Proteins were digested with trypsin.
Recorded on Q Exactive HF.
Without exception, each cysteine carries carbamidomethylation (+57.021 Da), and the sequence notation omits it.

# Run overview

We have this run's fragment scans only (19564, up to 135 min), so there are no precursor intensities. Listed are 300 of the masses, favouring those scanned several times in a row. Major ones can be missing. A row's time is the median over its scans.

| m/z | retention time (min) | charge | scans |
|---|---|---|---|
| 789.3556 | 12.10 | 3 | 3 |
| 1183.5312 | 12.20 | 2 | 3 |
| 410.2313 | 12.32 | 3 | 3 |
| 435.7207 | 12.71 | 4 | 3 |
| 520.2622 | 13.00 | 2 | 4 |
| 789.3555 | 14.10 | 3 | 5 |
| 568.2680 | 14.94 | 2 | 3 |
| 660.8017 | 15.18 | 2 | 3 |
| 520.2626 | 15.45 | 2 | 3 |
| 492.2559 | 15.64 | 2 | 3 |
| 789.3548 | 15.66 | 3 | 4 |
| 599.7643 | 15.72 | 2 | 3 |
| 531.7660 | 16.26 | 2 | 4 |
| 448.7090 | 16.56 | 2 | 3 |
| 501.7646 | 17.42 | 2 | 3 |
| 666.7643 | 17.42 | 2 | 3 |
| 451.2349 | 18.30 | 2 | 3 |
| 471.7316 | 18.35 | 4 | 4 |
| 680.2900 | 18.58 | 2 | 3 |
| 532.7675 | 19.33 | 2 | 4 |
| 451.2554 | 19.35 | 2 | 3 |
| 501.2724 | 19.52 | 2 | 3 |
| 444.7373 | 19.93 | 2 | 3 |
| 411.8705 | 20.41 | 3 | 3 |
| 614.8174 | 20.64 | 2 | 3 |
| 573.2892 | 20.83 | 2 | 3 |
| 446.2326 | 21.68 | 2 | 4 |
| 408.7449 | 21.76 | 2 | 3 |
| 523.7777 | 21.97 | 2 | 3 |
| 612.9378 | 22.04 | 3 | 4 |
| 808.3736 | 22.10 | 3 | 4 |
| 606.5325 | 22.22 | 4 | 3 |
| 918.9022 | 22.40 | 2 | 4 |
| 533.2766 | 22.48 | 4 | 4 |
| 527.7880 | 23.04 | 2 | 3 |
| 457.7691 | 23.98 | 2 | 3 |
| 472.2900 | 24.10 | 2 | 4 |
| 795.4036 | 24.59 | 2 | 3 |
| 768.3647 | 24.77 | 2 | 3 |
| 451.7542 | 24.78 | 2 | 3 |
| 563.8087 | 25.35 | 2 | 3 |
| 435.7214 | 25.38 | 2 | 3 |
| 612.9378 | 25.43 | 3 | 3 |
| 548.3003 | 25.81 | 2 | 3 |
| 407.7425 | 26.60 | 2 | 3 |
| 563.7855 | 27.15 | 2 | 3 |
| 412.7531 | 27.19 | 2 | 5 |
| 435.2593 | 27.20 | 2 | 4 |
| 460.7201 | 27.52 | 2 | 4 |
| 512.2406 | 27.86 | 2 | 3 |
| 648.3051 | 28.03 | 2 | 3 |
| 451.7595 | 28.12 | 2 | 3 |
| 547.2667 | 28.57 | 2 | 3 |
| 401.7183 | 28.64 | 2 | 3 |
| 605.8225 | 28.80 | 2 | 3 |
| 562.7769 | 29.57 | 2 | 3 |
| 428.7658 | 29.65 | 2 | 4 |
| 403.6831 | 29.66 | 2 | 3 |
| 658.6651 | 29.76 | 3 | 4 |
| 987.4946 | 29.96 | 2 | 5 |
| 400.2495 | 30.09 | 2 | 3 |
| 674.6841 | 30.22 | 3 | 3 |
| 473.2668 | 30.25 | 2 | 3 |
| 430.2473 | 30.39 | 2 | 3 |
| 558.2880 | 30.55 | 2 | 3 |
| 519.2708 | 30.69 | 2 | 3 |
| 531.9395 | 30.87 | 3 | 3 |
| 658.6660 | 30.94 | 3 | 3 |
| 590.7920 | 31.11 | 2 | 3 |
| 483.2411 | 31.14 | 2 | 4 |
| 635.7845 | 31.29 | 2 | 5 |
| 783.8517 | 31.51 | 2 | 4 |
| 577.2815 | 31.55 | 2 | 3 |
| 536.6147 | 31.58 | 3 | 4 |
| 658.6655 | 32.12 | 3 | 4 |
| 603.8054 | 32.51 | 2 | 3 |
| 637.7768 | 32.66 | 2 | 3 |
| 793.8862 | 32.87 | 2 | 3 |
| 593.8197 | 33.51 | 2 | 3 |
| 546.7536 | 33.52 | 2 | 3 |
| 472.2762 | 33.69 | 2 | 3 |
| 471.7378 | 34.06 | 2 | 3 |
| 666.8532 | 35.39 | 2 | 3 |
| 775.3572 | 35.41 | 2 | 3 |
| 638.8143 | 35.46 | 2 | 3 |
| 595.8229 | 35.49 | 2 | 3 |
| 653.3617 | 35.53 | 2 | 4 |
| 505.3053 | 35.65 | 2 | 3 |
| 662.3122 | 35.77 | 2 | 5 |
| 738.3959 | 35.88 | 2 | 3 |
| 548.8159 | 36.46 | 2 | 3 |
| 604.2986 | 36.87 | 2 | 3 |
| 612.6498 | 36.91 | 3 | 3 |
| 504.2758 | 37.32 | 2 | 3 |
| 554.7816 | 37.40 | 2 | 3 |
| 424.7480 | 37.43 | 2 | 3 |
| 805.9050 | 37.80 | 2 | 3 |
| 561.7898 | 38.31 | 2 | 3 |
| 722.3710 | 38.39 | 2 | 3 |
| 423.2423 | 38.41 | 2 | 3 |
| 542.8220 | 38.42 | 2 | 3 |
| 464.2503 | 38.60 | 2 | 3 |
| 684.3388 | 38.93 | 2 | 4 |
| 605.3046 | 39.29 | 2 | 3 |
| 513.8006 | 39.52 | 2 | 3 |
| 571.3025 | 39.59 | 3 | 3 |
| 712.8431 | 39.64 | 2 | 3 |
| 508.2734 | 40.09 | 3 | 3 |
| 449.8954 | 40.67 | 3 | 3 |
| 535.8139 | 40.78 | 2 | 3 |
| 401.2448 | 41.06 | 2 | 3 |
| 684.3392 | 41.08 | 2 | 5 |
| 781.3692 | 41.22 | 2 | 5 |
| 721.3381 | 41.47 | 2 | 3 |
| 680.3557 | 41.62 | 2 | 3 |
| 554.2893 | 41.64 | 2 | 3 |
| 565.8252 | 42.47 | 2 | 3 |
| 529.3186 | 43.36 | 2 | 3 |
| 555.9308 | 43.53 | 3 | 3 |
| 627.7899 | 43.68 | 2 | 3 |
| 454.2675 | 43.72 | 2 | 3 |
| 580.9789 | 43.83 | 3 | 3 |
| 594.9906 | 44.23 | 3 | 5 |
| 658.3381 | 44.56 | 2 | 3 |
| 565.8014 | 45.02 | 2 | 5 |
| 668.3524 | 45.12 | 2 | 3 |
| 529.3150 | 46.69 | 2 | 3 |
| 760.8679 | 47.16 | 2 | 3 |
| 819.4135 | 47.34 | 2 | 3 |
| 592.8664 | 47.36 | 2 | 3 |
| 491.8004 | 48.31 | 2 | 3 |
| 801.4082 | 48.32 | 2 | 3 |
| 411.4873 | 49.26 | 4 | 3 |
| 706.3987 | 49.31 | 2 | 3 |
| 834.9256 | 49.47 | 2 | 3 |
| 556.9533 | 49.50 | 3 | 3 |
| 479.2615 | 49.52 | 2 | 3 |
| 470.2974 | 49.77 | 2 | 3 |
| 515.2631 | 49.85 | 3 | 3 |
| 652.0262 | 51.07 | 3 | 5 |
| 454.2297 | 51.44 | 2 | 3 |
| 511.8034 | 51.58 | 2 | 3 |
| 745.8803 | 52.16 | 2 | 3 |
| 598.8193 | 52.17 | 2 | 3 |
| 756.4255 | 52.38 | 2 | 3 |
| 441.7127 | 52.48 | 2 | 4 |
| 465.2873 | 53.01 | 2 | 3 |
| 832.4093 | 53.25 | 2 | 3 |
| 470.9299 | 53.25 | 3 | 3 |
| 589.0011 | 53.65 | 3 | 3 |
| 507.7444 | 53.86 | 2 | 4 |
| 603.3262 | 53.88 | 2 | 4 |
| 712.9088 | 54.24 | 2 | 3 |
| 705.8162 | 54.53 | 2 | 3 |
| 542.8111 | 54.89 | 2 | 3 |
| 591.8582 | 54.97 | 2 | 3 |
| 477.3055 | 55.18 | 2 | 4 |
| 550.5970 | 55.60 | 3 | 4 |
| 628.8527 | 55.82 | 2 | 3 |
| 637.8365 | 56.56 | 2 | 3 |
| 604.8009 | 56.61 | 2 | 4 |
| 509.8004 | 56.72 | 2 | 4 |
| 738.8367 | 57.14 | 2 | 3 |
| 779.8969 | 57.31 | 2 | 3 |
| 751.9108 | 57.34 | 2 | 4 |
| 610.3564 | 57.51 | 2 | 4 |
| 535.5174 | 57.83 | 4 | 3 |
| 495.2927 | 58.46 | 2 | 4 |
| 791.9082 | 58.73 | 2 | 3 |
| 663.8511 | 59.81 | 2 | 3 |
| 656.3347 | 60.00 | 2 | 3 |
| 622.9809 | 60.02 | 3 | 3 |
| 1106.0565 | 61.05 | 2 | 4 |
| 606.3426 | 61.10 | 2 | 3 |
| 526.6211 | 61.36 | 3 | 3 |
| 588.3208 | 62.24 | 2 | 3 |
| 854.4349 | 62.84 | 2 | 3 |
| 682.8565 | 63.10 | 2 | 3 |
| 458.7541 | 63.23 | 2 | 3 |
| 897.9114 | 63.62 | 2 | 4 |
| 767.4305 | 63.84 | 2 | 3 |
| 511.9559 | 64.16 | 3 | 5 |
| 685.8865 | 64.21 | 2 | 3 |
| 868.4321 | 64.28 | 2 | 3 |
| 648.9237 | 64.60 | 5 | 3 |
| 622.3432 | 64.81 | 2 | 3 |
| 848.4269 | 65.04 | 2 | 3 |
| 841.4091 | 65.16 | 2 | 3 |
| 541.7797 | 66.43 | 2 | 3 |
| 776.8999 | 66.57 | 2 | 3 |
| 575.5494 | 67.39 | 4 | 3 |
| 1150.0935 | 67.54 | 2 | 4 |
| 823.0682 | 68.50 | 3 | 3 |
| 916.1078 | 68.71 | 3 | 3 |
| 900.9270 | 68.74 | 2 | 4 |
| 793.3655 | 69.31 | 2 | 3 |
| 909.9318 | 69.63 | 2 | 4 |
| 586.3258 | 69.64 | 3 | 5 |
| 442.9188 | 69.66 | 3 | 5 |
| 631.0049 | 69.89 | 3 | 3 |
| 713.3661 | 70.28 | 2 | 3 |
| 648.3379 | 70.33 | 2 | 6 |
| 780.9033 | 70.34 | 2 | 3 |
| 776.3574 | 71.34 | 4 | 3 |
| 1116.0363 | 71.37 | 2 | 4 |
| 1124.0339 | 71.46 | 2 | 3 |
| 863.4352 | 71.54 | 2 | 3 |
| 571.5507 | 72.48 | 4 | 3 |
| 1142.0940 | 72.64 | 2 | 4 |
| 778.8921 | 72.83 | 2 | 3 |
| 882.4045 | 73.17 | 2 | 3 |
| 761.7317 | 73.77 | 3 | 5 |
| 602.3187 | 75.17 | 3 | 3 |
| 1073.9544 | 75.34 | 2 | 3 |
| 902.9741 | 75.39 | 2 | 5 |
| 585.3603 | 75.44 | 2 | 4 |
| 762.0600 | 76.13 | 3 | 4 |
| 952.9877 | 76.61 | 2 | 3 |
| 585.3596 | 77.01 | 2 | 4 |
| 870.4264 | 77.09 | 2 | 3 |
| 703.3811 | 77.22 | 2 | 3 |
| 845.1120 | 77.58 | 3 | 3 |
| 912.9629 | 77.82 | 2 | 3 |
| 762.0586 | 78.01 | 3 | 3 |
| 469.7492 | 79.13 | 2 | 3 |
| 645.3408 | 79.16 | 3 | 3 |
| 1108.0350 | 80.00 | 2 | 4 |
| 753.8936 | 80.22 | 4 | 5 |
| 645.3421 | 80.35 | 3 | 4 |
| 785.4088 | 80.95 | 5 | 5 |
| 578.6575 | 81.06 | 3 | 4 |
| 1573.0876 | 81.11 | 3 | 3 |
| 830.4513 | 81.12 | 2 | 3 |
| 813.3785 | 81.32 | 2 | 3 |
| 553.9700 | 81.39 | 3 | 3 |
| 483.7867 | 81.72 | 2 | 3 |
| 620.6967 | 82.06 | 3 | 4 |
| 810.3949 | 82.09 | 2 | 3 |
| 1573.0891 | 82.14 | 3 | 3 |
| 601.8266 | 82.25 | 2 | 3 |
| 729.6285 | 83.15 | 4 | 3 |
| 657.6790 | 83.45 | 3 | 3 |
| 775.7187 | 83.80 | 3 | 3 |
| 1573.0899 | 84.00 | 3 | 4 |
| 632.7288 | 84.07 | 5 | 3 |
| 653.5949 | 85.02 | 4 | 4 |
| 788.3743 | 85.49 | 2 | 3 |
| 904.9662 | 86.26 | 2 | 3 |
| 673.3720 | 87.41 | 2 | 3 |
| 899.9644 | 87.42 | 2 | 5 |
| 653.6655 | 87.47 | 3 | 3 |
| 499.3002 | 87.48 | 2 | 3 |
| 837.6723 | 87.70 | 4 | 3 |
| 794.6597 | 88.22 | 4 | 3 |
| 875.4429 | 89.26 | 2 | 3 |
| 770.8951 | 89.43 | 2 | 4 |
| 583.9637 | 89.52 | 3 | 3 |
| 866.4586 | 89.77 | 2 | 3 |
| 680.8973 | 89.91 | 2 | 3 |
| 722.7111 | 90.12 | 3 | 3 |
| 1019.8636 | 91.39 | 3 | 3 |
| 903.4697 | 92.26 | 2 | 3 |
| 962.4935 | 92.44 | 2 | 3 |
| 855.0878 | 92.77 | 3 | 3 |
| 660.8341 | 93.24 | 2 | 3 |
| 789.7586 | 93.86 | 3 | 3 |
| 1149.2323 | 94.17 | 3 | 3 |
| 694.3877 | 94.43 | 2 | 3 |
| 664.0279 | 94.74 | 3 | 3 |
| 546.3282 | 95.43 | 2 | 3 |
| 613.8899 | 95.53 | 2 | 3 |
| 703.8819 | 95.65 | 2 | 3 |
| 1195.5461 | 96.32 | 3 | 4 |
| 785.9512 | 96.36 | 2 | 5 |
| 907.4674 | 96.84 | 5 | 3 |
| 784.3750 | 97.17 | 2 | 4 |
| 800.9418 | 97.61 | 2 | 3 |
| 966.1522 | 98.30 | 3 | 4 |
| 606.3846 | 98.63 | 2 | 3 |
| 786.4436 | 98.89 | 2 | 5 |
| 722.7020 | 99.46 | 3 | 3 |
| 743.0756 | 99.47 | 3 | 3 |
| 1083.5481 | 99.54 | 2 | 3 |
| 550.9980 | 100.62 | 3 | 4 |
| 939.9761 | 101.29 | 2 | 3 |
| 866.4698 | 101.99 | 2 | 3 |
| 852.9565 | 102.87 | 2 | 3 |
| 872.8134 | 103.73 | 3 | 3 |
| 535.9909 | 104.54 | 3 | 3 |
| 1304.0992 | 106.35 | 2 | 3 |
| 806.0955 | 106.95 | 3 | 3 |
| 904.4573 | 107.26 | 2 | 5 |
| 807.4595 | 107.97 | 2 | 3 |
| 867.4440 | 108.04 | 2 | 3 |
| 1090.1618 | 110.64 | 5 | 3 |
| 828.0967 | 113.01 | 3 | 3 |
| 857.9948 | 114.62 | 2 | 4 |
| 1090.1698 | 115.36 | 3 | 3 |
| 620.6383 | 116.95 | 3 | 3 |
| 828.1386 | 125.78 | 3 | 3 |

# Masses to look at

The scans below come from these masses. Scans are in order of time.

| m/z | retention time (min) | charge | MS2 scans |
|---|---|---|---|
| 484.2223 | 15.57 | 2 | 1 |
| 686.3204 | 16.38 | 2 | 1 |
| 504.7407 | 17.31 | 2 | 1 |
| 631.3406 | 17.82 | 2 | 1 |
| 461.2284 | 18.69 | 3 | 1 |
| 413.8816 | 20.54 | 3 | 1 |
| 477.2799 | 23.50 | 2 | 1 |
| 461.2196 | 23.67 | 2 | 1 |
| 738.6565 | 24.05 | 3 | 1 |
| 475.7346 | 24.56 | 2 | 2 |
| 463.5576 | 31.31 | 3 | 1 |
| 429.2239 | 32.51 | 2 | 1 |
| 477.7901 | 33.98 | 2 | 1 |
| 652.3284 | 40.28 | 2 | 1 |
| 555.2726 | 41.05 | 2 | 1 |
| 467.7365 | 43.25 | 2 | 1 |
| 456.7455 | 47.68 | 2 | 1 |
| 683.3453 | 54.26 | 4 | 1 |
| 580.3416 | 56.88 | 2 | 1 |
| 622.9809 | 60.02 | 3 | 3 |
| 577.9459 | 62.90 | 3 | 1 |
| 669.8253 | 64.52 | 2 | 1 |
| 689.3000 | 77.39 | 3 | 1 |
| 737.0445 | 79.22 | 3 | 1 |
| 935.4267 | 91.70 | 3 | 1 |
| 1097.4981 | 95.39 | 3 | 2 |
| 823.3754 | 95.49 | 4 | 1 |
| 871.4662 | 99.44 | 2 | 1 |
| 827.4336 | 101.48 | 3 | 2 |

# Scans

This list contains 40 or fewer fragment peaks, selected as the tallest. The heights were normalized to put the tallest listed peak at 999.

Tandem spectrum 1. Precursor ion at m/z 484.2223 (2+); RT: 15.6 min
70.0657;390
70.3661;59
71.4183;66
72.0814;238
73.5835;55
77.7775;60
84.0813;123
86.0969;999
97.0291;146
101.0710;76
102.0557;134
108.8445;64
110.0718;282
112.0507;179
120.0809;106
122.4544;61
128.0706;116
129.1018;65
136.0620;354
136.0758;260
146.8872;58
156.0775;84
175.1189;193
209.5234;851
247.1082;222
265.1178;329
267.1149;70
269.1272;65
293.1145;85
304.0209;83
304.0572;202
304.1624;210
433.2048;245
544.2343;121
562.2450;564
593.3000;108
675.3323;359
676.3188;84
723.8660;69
Leading candidate: EYIEEER
Est. probability: 0.99
Annotated peaks: 86.0969 immonium L/I, 562.2450 y4, 675.3323 y5, 265.1178 a2, 136.0758 immonium Y, 433.2048 y3, 304.1624 y2, 175.1189 y1, 102.0557 a1, 544.2343 y4-H2O, 293.1145 b2

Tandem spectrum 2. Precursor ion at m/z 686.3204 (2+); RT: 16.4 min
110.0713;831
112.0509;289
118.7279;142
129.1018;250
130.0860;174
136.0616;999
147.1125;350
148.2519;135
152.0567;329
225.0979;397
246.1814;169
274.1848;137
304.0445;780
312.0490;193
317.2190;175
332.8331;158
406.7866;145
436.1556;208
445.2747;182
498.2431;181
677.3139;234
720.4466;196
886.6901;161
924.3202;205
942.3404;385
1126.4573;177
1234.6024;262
Leading candidate: HSTDEDDAALAVK
Est. probability: 0.99
Annotated peaks: 110.0713 immonium H, 225.0979 b2, 942.3404 b9, 147.1125 y1, 129.1018 y1-H2O, 677.3139 precursor-H2O²⁺, 436.1556 b8²⁺, 924.3202 b9-H2O, 1126.4573 b11, 317.2190 y3, 130.0860 y1-NH3, 246.1814 y2

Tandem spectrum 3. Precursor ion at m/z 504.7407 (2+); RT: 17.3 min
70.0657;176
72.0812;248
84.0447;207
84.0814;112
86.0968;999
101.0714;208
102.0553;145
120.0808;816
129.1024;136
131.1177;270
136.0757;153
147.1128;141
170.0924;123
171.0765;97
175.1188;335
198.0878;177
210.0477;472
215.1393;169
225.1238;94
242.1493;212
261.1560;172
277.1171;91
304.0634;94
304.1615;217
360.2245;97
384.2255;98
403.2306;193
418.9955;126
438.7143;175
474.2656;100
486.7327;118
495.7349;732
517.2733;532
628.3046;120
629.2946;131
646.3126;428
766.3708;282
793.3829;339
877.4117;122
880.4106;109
Leading candidate: QSFENVER
Est. probability: 0.99
Annotated peaks: 120.0808 immonium F, 495.7349 precursor-H2O²⁺, 517.2733 y4, 646.3126 y5, 793.3829 y6, 175.1188 y1, 72.0812 immonium V, 304.1615 y2, 101.0714 a1, 84.0447 immonium E-H2O, 403.2306 y3, 198.0878 b2-H2O, 102.0553 immonium E, 629.2946 y5-NH3, 628.3046 y5-H2O, 880.4106 y7, 277.1171 internal-FE

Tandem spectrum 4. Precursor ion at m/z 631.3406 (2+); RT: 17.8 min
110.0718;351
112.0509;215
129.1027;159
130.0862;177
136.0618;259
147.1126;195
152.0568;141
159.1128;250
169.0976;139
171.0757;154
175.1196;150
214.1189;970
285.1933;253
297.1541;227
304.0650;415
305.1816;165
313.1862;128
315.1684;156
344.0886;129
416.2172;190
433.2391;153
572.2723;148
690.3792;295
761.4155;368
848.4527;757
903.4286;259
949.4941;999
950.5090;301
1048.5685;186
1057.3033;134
Leading candidate: GGVVTSASAVQSAK
Est. probability: 0.99
Annotated peaks: 949.4941 y10, 214.1189 b3, 848.4527 y9, 761.4155 y8, 690.3792 y7, 285.1933 a4, 297.1541 internal-VQS-H2O, 147.1126 y1, 416.2172 y4-NH3, 1048.5685 y11, 130.0862 y1-NH3, 305.1816 y3, 129.1027 y1-H2O, 315.1684 internal-VQS, 433.2391 y4, 313.1862 b4

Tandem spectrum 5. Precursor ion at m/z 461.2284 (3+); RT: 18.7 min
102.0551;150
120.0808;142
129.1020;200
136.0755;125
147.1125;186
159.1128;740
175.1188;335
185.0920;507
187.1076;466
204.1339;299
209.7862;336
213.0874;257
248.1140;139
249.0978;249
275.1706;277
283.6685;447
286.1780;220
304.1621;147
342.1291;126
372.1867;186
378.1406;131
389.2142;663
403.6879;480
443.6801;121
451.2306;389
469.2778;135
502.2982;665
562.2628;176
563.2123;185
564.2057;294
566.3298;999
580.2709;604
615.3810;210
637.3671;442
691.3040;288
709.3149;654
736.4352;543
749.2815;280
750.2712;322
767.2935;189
Leading candidate: QHEADADLINAGK
Est. probability: 0.99
Annotated peaks: 502.2982 y5, 389.2142 y4, 187.1076 y2-NH3, 750.2712 b7-NH3, 204.1339 y2, 564.2057 b5-NH3, 749.2815 b7-H2O, 275.1706 y3, 249.0978 b2-NH3, 615.3810 y6, 129.1020 y1-H2O, 767.2935 b7, 372.1867 y4-NH3, 147.1125 y1, 102.0551 immonium E, 248.1140 b2-H2O, 378.1406 b3-NH3
Further peaks fit a co-eluting peptide: DPEEFER, charge 2, m/z 461.20; its peaks: 175.1188 y1, 213.0874 b2, 304.1621 y2, 342.1291 b3, 451.2306 y3, 580.2709 y4, 709.3149 y5

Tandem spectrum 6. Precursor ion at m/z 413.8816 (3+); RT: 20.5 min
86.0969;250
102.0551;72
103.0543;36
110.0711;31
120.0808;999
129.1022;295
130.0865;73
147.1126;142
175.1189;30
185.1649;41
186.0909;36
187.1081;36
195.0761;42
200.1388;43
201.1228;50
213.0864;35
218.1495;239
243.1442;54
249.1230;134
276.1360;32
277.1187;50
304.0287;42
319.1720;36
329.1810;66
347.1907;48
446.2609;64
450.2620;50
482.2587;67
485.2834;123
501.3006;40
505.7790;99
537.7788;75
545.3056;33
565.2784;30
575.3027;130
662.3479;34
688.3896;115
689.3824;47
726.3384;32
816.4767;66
Leading candidate: FEM[Oxidation]KIEVEAK
Est. probability: 0.99
Annotated peaks: 120.0808 immonium F, 129.1022 y1-H2O, 86.0969 immonium L/I, 218.1495 y2, 147.1126 y1, 249.1230 a2, 575.3027 y5, 688.3896 y6, 537.7788 y9-H2O²⁺, 130.0865 y1-NH3, 102.0551 immonium E, 482.2587 y8²⁺, 329.1810 y3-H2O, 816.4767 y7, 446.2609 y4, 277.1187 b2, 450.2620 y8-CH4SO²⁺, 201.1228 y2-NH3, 347.1907 y3, 200.1388 y2-H2O, 276.1360 internal-M[Oxidation]K

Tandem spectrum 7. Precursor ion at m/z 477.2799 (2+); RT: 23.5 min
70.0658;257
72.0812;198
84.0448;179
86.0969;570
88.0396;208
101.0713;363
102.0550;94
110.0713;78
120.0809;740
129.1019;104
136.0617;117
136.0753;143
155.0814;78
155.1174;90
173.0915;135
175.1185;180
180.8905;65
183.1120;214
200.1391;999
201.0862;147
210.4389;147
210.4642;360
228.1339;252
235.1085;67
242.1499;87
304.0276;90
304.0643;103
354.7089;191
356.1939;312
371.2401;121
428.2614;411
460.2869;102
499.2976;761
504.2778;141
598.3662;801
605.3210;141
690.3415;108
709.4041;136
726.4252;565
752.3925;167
Leading candidate: NLQVAGPVR
Est. probability: 0.99
Annotated peaks: 200.1391 a2, 598.3662 y6, 499.2976 y5, 86.0969 immonium L/I, 726.4252 y7, 428.2614 y4, 101.0713 immonium Q, 356.1939 b3, 70.0658 immonium P, 228.1339 b2, 72.0812 immonium V, 175.1185 y1, 84.0448 immonium Q-NH3, 709.4041 y7-NH3, 371.2401 y3, 242.1499 internal-LQ, 155.0814 internal-GP

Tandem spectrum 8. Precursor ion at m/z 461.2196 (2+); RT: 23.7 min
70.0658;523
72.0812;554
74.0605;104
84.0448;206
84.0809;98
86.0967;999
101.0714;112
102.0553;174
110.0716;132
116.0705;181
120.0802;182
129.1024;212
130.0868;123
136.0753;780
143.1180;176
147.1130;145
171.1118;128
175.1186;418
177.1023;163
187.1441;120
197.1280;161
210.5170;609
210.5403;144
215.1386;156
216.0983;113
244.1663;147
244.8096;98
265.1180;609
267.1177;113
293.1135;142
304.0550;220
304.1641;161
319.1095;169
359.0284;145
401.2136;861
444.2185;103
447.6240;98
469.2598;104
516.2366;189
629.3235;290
Leading candidate: YELDPER
Est. probability: 0.99
Annotated peaks: 86.0967 immonium L/I, 401.2136 y3, 136.0753 immonium Y, 265.1180 a2, 70.0658 immonium P, 175.1186 y1, 629.3235 y5, 84.0448 immonium E-H2O, 516.2366 y4, 102.0553 immonium E, 304.1641 y2, 293.1135 b2

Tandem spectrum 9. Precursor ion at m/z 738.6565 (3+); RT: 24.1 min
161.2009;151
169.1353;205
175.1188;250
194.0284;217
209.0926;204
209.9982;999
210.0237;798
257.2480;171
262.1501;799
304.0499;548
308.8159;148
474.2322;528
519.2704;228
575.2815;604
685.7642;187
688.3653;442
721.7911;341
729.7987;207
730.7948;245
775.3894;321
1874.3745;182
Leading candidate: VPGQHVEADM[Oxidation]DDESLTPDSR
Est. probability: 0.90
Annotated peaks: 262.1501 y2, 575.2815 y5, 474.2322 y4, 688.3653 y6, 775.3894 y7, 175.1188 y1, 519.2704 b5, 169.1353 a2

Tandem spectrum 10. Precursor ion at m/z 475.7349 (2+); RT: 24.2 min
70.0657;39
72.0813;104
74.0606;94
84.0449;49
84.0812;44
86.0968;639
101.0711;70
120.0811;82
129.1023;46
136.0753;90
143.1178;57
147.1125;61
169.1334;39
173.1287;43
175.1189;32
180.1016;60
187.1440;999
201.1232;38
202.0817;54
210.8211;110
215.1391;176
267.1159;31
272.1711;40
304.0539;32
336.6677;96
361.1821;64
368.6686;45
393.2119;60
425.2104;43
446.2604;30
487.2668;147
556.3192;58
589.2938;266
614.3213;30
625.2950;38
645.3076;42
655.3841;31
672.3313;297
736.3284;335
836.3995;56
Leading candidate: TLM[Oxidation]DLRAD
Est. probability: 0.95
Annotated peaks: 187.1440 a2, 86.0968 immonium L/I, 736.3284 y6, 672.3313 y6-CH4SO, 589.2938 y5, 215.1391 b2, 336.6677 y6-CH4SO²⁺, 74.0606 a1, 361.1821 y3, 393.2119 y7-CH4SO²⁺, 368.6686 y6²⁺, 425.2104 y7²⁺

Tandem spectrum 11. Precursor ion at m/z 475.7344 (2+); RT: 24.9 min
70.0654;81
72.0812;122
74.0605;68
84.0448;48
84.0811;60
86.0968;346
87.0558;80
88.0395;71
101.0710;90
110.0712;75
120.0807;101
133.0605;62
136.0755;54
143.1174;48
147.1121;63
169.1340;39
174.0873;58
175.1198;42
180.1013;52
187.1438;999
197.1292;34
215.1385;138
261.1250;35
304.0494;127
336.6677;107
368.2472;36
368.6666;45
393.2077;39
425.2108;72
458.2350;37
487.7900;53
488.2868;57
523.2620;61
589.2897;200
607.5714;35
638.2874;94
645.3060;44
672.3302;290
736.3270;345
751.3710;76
The same precursor as scan 10. Recurring here: scan 10's b2, y5, y6, y6²⁺ and y7²⁺.
Leading candidate: TLM[Oxidation]DLRAD
Est. probability: 0.90
Annotated peaks: 187.1438 a2, 86.0968 immonium L/I, 736.3270 y6, 672.3302 y6-CH4SO, 589.2897 y5, 215.1385 b2, 336.6677 y6-CH4SO²⁺, 425.2108 y7²⁺, 88.0395 immonium D, 74.0605 a1, 368.6666 y6²⁺, 393.2077 y7-CH4SO²⁺, 261.1250 internal-LM[Oxidation], 197.1292 b2-H2O

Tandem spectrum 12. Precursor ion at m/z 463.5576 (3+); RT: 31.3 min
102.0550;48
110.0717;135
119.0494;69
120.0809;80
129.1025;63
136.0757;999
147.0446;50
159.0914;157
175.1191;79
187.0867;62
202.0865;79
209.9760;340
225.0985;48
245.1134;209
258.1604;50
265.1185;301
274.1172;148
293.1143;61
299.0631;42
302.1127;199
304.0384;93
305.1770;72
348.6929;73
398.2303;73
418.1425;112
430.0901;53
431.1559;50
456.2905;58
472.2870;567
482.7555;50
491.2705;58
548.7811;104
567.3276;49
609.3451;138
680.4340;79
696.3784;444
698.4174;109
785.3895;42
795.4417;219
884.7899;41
Leading candidate: YEDWVSHPTVR
Est. probability: 0.99
Annotated peaks: 136.0757 immonium Y, 472.2870 y4, 696.3784 y6, 265.1185 a2, 795.4417 y7, 302.1127 internal-DW, 159.0914 immonium W, 274.1172 internal-DW-CO, 609.3451 y5, 110.0717 immonium H, 548.7811 y9²⁺, 175.1191 y1, 348.6929 y6²⁺, 398.2303 y7²⁺, 305.1770 y5²⁺, 293.1143 b2, 491.2705 y8²⁺, 482.7555 y8-NH3²⁺, 431.1559 internal-EDW, 225.0985 internal-SH, 102.0550 immonium E

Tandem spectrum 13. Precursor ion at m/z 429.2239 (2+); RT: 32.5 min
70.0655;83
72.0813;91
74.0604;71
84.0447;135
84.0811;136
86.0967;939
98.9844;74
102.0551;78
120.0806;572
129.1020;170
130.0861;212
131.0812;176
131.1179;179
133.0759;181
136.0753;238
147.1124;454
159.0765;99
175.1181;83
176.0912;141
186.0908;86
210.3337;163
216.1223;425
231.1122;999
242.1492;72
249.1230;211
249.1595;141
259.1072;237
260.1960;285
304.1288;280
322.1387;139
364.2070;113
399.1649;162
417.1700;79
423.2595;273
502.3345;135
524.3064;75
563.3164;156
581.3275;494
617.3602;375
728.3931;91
Leading candidate: EFGTYIK
Est. probability: 0.99
Annotated peaks: 86.0967 immonium L/I, 120.0806 immonium F, 581.3275 y5, 147.1124 y1, 260.1960 y2, 304.1288 internal-GTY-H2O, 423.2595 y3, 136.0753 immonium Y, 259.1072 b2-H2O, 130.0861 y1-NH3, 249.1230 a2, 131.0812 internal-GT-CO, 129.1020 y1-H2O, 563.3164 y5-H2O, 322.1387 internal-GTY, 84.0811 immonium K-NH3, 84.0447 immonium E-H2O, 159.0765 internal-GT, 728.3931 y6, 102.0551 a1, 524.3064 y4, 74.0604 immonium T

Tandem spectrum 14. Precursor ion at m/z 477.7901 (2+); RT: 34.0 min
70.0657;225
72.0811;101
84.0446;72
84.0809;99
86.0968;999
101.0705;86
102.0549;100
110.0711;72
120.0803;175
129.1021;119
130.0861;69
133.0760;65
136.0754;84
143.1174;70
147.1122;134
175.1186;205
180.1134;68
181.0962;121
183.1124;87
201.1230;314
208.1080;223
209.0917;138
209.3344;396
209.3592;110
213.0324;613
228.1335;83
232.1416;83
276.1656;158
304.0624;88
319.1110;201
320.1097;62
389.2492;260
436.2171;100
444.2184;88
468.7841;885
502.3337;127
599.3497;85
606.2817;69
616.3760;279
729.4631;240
Leading candidate: QPINIITR
Est. probability: 0.99
Annotated peaks: 86.0968 immonium L/I, 468.7841 precursor-H2O²⁺, 616.3760 y5, 389.2492 y3, 729.4631 y6, 70.0657 immonium P, 208.1080 b2-H2O, 175.1186 y1, 276.1656 y2, 209.0917 b2-NH3, 502.3337 y4, 436.2171 b4-NH3, 101.0705 a1, 599.3497 y5-NH3, 228.1335 internal-IN, 84.0446 immonium Q-NH3

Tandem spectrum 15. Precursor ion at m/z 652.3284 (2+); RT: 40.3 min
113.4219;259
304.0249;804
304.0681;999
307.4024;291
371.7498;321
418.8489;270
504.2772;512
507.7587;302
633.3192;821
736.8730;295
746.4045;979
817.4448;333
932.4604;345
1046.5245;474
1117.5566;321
Leading candidate: VSANDALETVER
Est. probability: 0.99
Annotated peaks: 746.4045 y6, 633.3192 y5, 504.2772 y4, 1046.5245 y9, 932.4604 y8, 817.4448 y7, 1117.5566 y10

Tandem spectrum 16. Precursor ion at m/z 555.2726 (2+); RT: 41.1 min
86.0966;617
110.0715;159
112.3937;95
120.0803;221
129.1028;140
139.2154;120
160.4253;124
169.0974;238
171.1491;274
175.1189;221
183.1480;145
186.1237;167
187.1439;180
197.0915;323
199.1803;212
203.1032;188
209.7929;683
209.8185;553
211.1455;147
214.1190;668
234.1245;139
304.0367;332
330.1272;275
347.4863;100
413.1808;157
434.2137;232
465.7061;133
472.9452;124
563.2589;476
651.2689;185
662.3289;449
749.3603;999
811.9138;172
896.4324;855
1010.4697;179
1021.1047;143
Leading candidate: VNFSVEQMR
Est. probability: 0.99
Annotated peaks: 749.3603 y6, 896.4324 y7, 214.1190 b2, 563.2589 y4, 662.3289 y5, 197.0915 b2-NH3, 434.2137 y3, 120.0803 immonium F, 175.1189 y1, 1010.4697 y8, 186.1237 a2

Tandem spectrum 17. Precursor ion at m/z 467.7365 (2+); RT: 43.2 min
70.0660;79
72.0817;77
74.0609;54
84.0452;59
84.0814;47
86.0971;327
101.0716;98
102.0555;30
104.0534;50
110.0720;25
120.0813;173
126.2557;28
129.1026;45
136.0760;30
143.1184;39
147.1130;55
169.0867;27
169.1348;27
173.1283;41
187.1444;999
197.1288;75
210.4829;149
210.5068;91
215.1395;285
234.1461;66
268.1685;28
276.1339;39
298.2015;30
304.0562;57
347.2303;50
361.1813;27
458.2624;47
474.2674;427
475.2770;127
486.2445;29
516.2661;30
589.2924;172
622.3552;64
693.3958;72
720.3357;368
Relative to scan 11, the neutral mass is about 16.00 Da lighter. The peaks in common include that scan's b2 and y5. Shifted by that mass: scan 11's y6 to 720.3357.
Leading candidate: TLMDLRAD
Est. probability: 0.98
Annotated peaks: 187.1444 a2, 474.2674 y4, 720.3357 y6, 86.0971 immonium L/I, 215.1395 b2, 589.2924 y5, 197.1288 b2-H2O, 74.0609 a1, 104.0534 immonium M, 361.1813 y3

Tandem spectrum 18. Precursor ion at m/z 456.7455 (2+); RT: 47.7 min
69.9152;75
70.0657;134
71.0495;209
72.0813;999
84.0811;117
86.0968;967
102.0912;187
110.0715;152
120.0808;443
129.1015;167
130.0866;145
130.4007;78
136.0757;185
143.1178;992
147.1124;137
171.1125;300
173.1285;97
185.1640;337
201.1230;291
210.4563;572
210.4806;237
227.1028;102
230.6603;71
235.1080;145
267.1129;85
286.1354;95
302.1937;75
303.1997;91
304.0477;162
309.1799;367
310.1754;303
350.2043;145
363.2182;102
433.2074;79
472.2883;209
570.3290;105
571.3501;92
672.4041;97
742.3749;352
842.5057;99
Leading candidate: AVGDLFYK
Est. probability: 0.98
Annotated peaks: 72.0813 immonium V, 143.1178 a2, 86.0968 immonium L/I, 120.0808 immonium F, 742.3749 y6, 310.1754 y2, 171.1125 b2, 136.0757 immonium Y, 129.1015 y1-H2O, 130.0866 y1-NH3, 147.1124 y1, 84.0811 immonium K-NH3, 570.3290 y4, 433.2074 internal-GDLF

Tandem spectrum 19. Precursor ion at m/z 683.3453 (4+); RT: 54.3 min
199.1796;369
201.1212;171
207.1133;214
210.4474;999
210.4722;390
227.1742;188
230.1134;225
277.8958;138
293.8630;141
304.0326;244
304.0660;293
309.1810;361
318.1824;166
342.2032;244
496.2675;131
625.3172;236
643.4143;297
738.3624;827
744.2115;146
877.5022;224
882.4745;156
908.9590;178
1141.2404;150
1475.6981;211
Leading candidate: LLDVESEQLEVPEHTEHEATAVVR
Est. probability: 0.90
Annotated peaks: 738.3624 y13²⁺, 199.1796 a2, 342.2032 b3, 625.3172 y11²⁺, 227.1742 b2, 908.9590 y16²⁺, 882.4745 y8

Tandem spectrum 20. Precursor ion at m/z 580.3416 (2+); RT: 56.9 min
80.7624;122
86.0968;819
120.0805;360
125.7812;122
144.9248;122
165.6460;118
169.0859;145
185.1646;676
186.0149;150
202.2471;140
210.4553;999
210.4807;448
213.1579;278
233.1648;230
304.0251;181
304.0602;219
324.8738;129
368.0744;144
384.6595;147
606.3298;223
Leading candidate: LVDLIAVM[Oxidation]AAK
Est. probability: 0.60
Annotated peaks: 86.0968 immonium L/I, 185.1646 a2, 213.1579 b2, 606.3298 y6

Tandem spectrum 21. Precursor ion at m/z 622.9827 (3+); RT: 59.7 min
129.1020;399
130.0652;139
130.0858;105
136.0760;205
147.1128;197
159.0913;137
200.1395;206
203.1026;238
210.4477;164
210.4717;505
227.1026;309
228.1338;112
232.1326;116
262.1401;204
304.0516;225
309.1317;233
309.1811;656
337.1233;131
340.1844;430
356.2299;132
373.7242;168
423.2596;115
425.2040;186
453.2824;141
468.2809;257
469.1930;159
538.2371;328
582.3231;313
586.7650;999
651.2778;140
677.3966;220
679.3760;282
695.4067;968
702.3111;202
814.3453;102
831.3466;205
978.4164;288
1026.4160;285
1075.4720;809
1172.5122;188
Leading candidate: NLKPEIPPFENYYDK
Est. probability: 0.99
Annotated peaks: 586.7650 y9²⁺, 695.4067 b6, 1075.4720 y8, 340.1844 internal-PEI, 129.1020 y1-H2O, 538.2371 y8²⁺, 582.3231 b5, 227.1026 internal-PE, 978.4164 y7, 468.2809 internal-LKPE, 677.3966 b6-H2O, 200.1395 a2, 136.0760 immonium Y, 831.3466 y6, 262.1401 y2, 702.3111 y5, 147.1128 y1, 1172.5122 y9, 425.2040 y3, 453.2824 b4, 651.2778 internal-PFENY, 356.2299 b3, 228.1338 b2, 130.0858 y1-NH3

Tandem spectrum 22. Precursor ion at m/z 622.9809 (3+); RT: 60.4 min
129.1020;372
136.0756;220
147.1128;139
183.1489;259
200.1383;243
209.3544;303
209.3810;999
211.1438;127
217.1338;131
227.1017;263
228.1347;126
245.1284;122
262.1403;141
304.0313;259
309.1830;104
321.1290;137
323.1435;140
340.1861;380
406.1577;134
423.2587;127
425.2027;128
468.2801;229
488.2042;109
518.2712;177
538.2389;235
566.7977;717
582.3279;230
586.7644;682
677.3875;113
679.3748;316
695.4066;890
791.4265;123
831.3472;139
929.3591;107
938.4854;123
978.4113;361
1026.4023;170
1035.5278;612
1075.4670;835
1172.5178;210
Same precursor as scan 21. The peaks in common include scan 21's y2, y3, y6, y7, y8, y8²⁺, y9 and y9²⁺.
Leading candidate: NLKPEIPPFENYYDK
Est. probability: 0.99
Annotated peaks: 695.4066 b6, 1075.4670 y8, 586.7644 y9²⁺, 340.1861 internal-PEI, 129.1020 y1-H2O, 978.4113 y7, 227.1017 internal-PE, 183.1489 internal-IP-CO, 200.1383 a2, 538.2389 y8²⁺, 582.3279 b5, 468.2801 internal-LKPE, 136.0756 immonium Y, 1172.5178 y9, 262.1403 y2, 147.1128 y1, 831.3472 y6, 217.1338 internal-PF-CO, 425.2027 y3, 211.1438 internal-IP, 228.1347 b2, 245.1284 internal-PF, 677.3875 b6-H2O

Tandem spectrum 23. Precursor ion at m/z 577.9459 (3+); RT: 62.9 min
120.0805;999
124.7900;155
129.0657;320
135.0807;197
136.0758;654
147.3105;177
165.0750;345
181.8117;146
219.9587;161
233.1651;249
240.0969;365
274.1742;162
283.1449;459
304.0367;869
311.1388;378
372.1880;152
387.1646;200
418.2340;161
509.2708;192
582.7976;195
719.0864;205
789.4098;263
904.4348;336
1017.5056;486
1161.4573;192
Leading candidate: no reliable match

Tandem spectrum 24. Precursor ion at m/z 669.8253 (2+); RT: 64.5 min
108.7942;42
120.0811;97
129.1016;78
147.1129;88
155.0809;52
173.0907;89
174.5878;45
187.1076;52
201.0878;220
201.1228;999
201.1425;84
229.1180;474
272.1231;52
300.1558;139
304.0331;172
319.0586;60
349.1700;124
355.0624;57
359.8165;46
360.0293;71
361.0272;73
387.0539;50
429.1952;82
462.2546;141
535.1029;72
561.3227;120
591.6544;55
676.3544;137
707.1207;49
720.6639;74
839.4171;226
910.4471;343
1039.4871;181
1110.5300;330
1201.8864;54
Leading candidate: DIAEAYDVLSDK
Est. probability: 0.99
Annotated peaks: 201.1228 a2, 229.1180 b2, 910.4471 y8, 1110.5300 y10, 839.4171 y7, 201.0878 internal-AE, 1039.4871 y9, 462.2546 y4, 300.1558 b3, 676.3544 y6, 349.1700 y3, 561.3227 y5, 173.0907 internal-AE-CO, 147.1129 y1, 429.1952 b4, 129.1016 y1-H2O, 272.1231 internal-AEA

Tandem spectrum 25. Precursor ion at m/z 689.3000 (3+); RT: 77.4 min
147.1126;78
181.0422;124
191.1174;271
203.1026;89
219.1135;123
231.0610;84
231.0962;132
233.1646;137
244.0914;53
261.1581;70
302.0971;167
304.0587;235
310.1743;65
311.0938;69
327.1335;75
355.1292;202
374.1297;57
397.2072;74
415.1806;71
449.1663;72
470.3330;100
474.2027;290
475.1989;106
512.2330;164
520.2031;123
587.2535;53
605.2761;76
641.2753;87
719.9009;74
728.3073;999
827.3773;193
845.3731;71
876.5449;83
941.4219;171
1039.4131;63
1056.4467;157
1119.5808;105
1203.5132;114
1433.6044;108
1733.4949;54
Leading candidate: AFDDAITEFDNVSEDSYK
Est. probability: 0.99
Annotated peaks: 728.3073 y6, 191.1174 a2, 827.3773 y7, 941.4219 y8, 302.0971 internal-DDA, 512.2330 y4, 1056.4467 y9, 231.0962 internal-TE, 219.1135 b2, 520.2031 b5, 1203.5132 y10, 1433.6044 y12, 203.1026 internal-TE-CO, 641.2753 y5, 231.0610 internal-DD, 147.1126 y1, 397.2072 y3, 449.1663 b4, 415.1806 internal-DDAI, 845.3731 b8-H2O, 310.1743 y2, 1039.4131 y9-NH3

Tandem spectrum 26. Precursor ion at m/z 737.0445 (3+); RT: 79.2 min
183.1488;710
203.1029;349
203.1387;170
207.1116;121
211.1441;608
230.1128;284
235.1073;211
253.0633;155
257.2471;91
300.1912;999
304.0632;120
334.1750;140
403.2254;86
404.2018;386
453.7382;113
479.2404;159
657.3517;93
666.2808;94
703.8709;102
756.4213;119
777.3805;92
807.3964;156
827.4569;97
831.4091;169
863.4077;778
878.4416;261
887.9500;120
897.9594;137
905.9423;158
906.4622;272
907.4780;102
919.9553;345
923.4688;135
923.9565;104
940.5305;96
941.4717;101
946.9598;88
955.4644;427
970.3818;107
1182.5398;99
Leading candidate: KLDGATAVALEAHEM[Oxidation]GDLAPLA
Est. probability: 0.90
Annotated peaks: 300.1912 y3, 863.4077 b17²⁺, 955.4644 b19²⁺, 919.9553 b18²⁺, 230.1128 internal-GAT, 203.1387 y2, 756.4213 b8, 703.8709 b14²⁺, 827.4569 b9, 940.5305 b10, 657.3517 b7, 777.3805 b15²⁺, 946.9598 b19-NH3²⁺

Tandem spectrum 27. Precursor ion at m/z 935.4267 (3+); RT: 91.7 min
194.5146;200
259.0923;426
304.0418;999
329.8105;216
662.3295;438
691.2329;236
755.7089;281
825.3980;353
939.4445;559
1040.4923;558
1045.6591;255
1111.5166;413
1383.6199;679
Leading candidate: EEILENWNM[Oxidation]FVGSQATNYGEDLTK
Est. probability: 0.90
Annotated peaks: 1383.6199 y13, 939.4445 y8, 1040.4923 y9, 662.3295 y6, 259.0923 b2, 1111.5166 y10, 825.3980 y7

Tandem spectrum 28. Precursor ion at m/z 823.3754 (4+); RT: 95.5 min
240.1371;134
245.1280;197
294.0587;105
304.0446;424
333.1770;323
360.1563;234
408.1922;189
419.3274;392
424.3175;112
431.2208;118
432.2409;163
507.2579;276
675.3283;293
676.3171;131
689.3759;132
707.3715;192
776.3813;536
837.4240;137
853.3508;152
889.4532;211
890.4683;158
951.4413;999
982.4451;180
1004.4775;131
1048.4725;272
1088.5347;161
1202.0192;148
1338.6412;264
Leading candidate: YPFVSIEDPFDQDDFHSYAQLTNEVGEK
Est. probability: 0.90
Annotated peaks: 951.4413 b8, 776.3813 y7, 333.1770 y3, 675.3283 y6, 507.2579 b4, 1048.4725 y18²⁺, 1338.6412 y12, 360.1563 internal-DPF, 889.4532 y8, 245.1280 internal-PF, 707.3715 b6, 408.1922 b3, 982.4451 y17-NH3²⁺, 432.2409 y4, 689.3759 b6-H2O

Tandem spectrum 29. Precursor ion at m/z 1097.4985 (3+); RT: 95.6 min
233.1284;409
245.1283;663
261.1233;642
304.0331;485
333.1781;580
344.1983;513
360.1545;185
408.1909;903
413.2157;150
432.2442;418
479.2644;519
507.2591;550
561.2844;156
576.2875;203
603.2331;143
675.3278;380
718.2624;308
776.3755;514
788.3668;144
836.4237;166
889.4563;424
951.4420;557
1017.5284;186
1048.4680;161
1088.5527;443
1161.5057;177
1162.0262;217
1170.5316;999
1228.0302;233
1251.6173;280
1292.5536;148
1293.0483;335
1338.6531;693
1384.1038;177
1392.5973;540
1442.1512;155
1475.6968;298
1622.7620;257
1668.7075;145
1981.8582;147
The same neutral mass as scan 28, at another charge and at about the same time. Recurring here: that scan's b8, y3, y4, y6, y7, y8, y12 and y18²⁺.
Leading candidate: YPFVSIEDPFDQDDFHSYAQLTNEVGEK
Est. probability: 0.99
Annotated peaks: 1170.5316 y20²⁺, 408.1909 b3, 1338.6531 y12, 245.1283 internal-PF, 261.1233 b2, 333.1781 y3, 951.4420 b8, 507.2591 b4, 1392.5973 y24²⁺, 479.2644 a4, 776.3755 y7, 344.1983 internal-PFV, 1088.5527 y10, 889.4563 y8, 432.2442 y4, 233.1284 a2, 675.3278 y6, 1293.0483 y22²⁺ M+1, 718.2624 internal-PFDQDD, 1475.6968 y13, 1251.6173 y11, 1622.7620 y14, 1228.0302 y21²⁺, 1162.0262 y20-NH3²⁺, 576.2875 b5-H2O, 1017.5284 y9, 360.1545 internal-DPF, 1161.5057 y20-H2O²⁺, 1384.1038 y24-NH3²⁺, 836.4237 b7, 1048.4680 y18²⁺, 561.2844 y5, 1442.1512 y25²⁺, 1292.5536 y22²⁺, 1668.7075 b14

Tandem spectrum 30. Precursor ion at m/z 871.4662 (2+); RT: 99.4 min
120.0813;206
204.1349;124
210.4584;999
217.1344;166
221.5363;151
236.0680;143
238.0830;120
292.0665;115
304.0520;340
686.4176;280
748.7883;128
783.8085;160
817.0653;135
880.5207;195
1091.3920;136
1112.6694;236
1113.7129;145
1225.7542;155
Leading candidate: NCQNIAELILQAGLGK
Est. probability: 0.90
Annotated peaks: 686.4176 y7, 1112.6694 y11, 1225.7542 y12, 204.1349 y2

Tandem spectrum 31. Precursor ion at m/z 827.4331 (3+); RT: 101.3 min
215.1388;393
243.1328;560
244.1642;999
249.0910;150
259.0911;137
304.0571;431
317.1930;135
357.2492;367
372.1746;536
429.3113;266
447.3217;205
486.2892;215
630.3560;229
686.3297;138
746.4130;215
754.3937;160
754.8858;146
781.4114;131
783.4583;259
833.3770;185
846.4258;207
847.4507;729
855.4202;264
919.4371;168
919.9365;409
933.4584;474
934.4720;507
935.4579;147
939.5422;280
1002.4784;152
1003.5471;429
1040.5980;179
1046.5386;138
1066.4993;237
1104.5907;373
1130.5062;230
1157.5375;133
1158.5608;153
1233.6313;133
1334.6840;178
Leading candidate: IEELGGSISFLTETGVTM[Oxidation]IELPK
Est. probability: 0.99
Annotated peaks: 244.1642 y2, 847.4507 y7, 243.1328 b2, 372.1746 b3, 1003.5471 y9, 215.1388 a2, 1104.5907 y10, 357.2492 y3, 939.5422 y9-CH4SO, 783.4583 y7-CH4SO, 746.4130 y6, 486.2892 y4, 1040.5980 y10-CH4SO, 1334.6840 y12, 249.0910 internal-TM[Oxidation], 686.3297 b7, 1046.5386 y20-NH3²⁺, 259.0911 internal-EE, 1233.6313 y11, 781.4114 b8-H2O

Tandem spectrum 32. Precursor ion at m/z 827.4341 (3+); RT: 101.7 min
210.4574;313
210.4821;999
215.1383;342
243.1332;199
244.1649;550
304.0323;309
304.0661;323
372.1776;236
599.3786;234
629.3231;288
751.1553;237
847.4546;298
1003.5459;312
The same precursor as scan 31 and at about the same time. The peaks in common include that scan's b2, b3, y2, y7 and y9.
Leading candidate: IEELGGSISFLTETGVTM[Oxidation]IELPK
Est. probability: 0.90
Annotated peaks: 244.1649 y2, 215.1383 a2, 1003.5459 y9, 847.4546 y7, 372.1776 b3, 599.3786 y5, 243.1332 b2

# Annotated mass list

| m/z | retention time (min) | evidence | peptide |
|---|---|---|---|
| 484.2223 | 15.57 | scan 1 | EYIEEER |
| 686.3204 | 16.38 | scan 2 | HSTDEDDAALAVK |
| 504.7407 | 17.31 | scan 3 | QSFENVER |
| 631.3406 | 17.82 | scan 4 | GGVVTSASAVQSAK |
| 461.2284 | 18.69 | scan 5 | QHEADADLINAGK |
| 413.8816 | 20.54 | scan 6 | FEM[Oxidation]KIEVEAK |
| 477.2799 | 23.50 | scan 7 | NLQVAGPVR |
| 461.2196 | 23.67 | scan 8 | YELDPER |
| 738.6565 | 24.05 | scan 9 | VPGQHVEADM[Oxidation]DDESLTPDSR |
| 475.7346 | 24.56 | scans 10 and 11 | TLM[Oxidation]DLRAD |
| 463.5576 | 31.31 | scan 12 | YEDWVSHPTVR |
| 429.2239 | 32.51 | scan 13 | EFGTYIK |
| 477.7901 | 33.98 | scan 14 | QPINIITR |
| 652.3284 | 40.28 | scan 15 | VSANDALETVER |
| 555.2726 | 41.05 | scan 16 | VNFSVEQMR |
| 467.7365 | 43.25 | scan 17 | TLMDLRAD |
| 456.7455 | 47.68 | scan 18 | AVGDLFYK |
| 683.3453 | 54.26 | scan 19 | LLDVESEQLEVPEHTEHEATAVVR |
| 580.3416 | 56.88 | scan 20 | LVDLIAVM[Oxidation]AAK (uncertain) |
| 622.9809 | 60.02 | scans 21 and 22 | NLKPEIPPFENYYDK |
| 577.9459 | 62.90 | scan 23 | unlabelled |
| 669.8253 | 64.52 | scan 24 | DIAEAYDVLSDK |
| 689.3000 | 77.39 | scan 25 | AFDDAITEFDNVSEDSYK |
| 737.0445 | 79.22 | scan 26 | KLDGATAVALEAHEM[Oxidation]GDLAPLA |
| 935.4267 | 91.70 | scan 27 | EEILENWNM[Oxidation]FVGSQATNYGEDLTK |
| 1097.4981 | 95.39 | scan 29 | YPFVSIEDPFDQDDFHSYAQLTNEVGEK |
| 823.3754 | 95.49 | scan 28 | YPFVSIEDPFDQDDFHSYAQLTNEVGEK |
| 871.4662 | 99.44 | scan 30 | NCQNIAELILQAGLGK |
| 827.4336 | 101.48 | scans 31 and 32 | IEELGGSISFLTETGVTM[Oxidation]IELPK |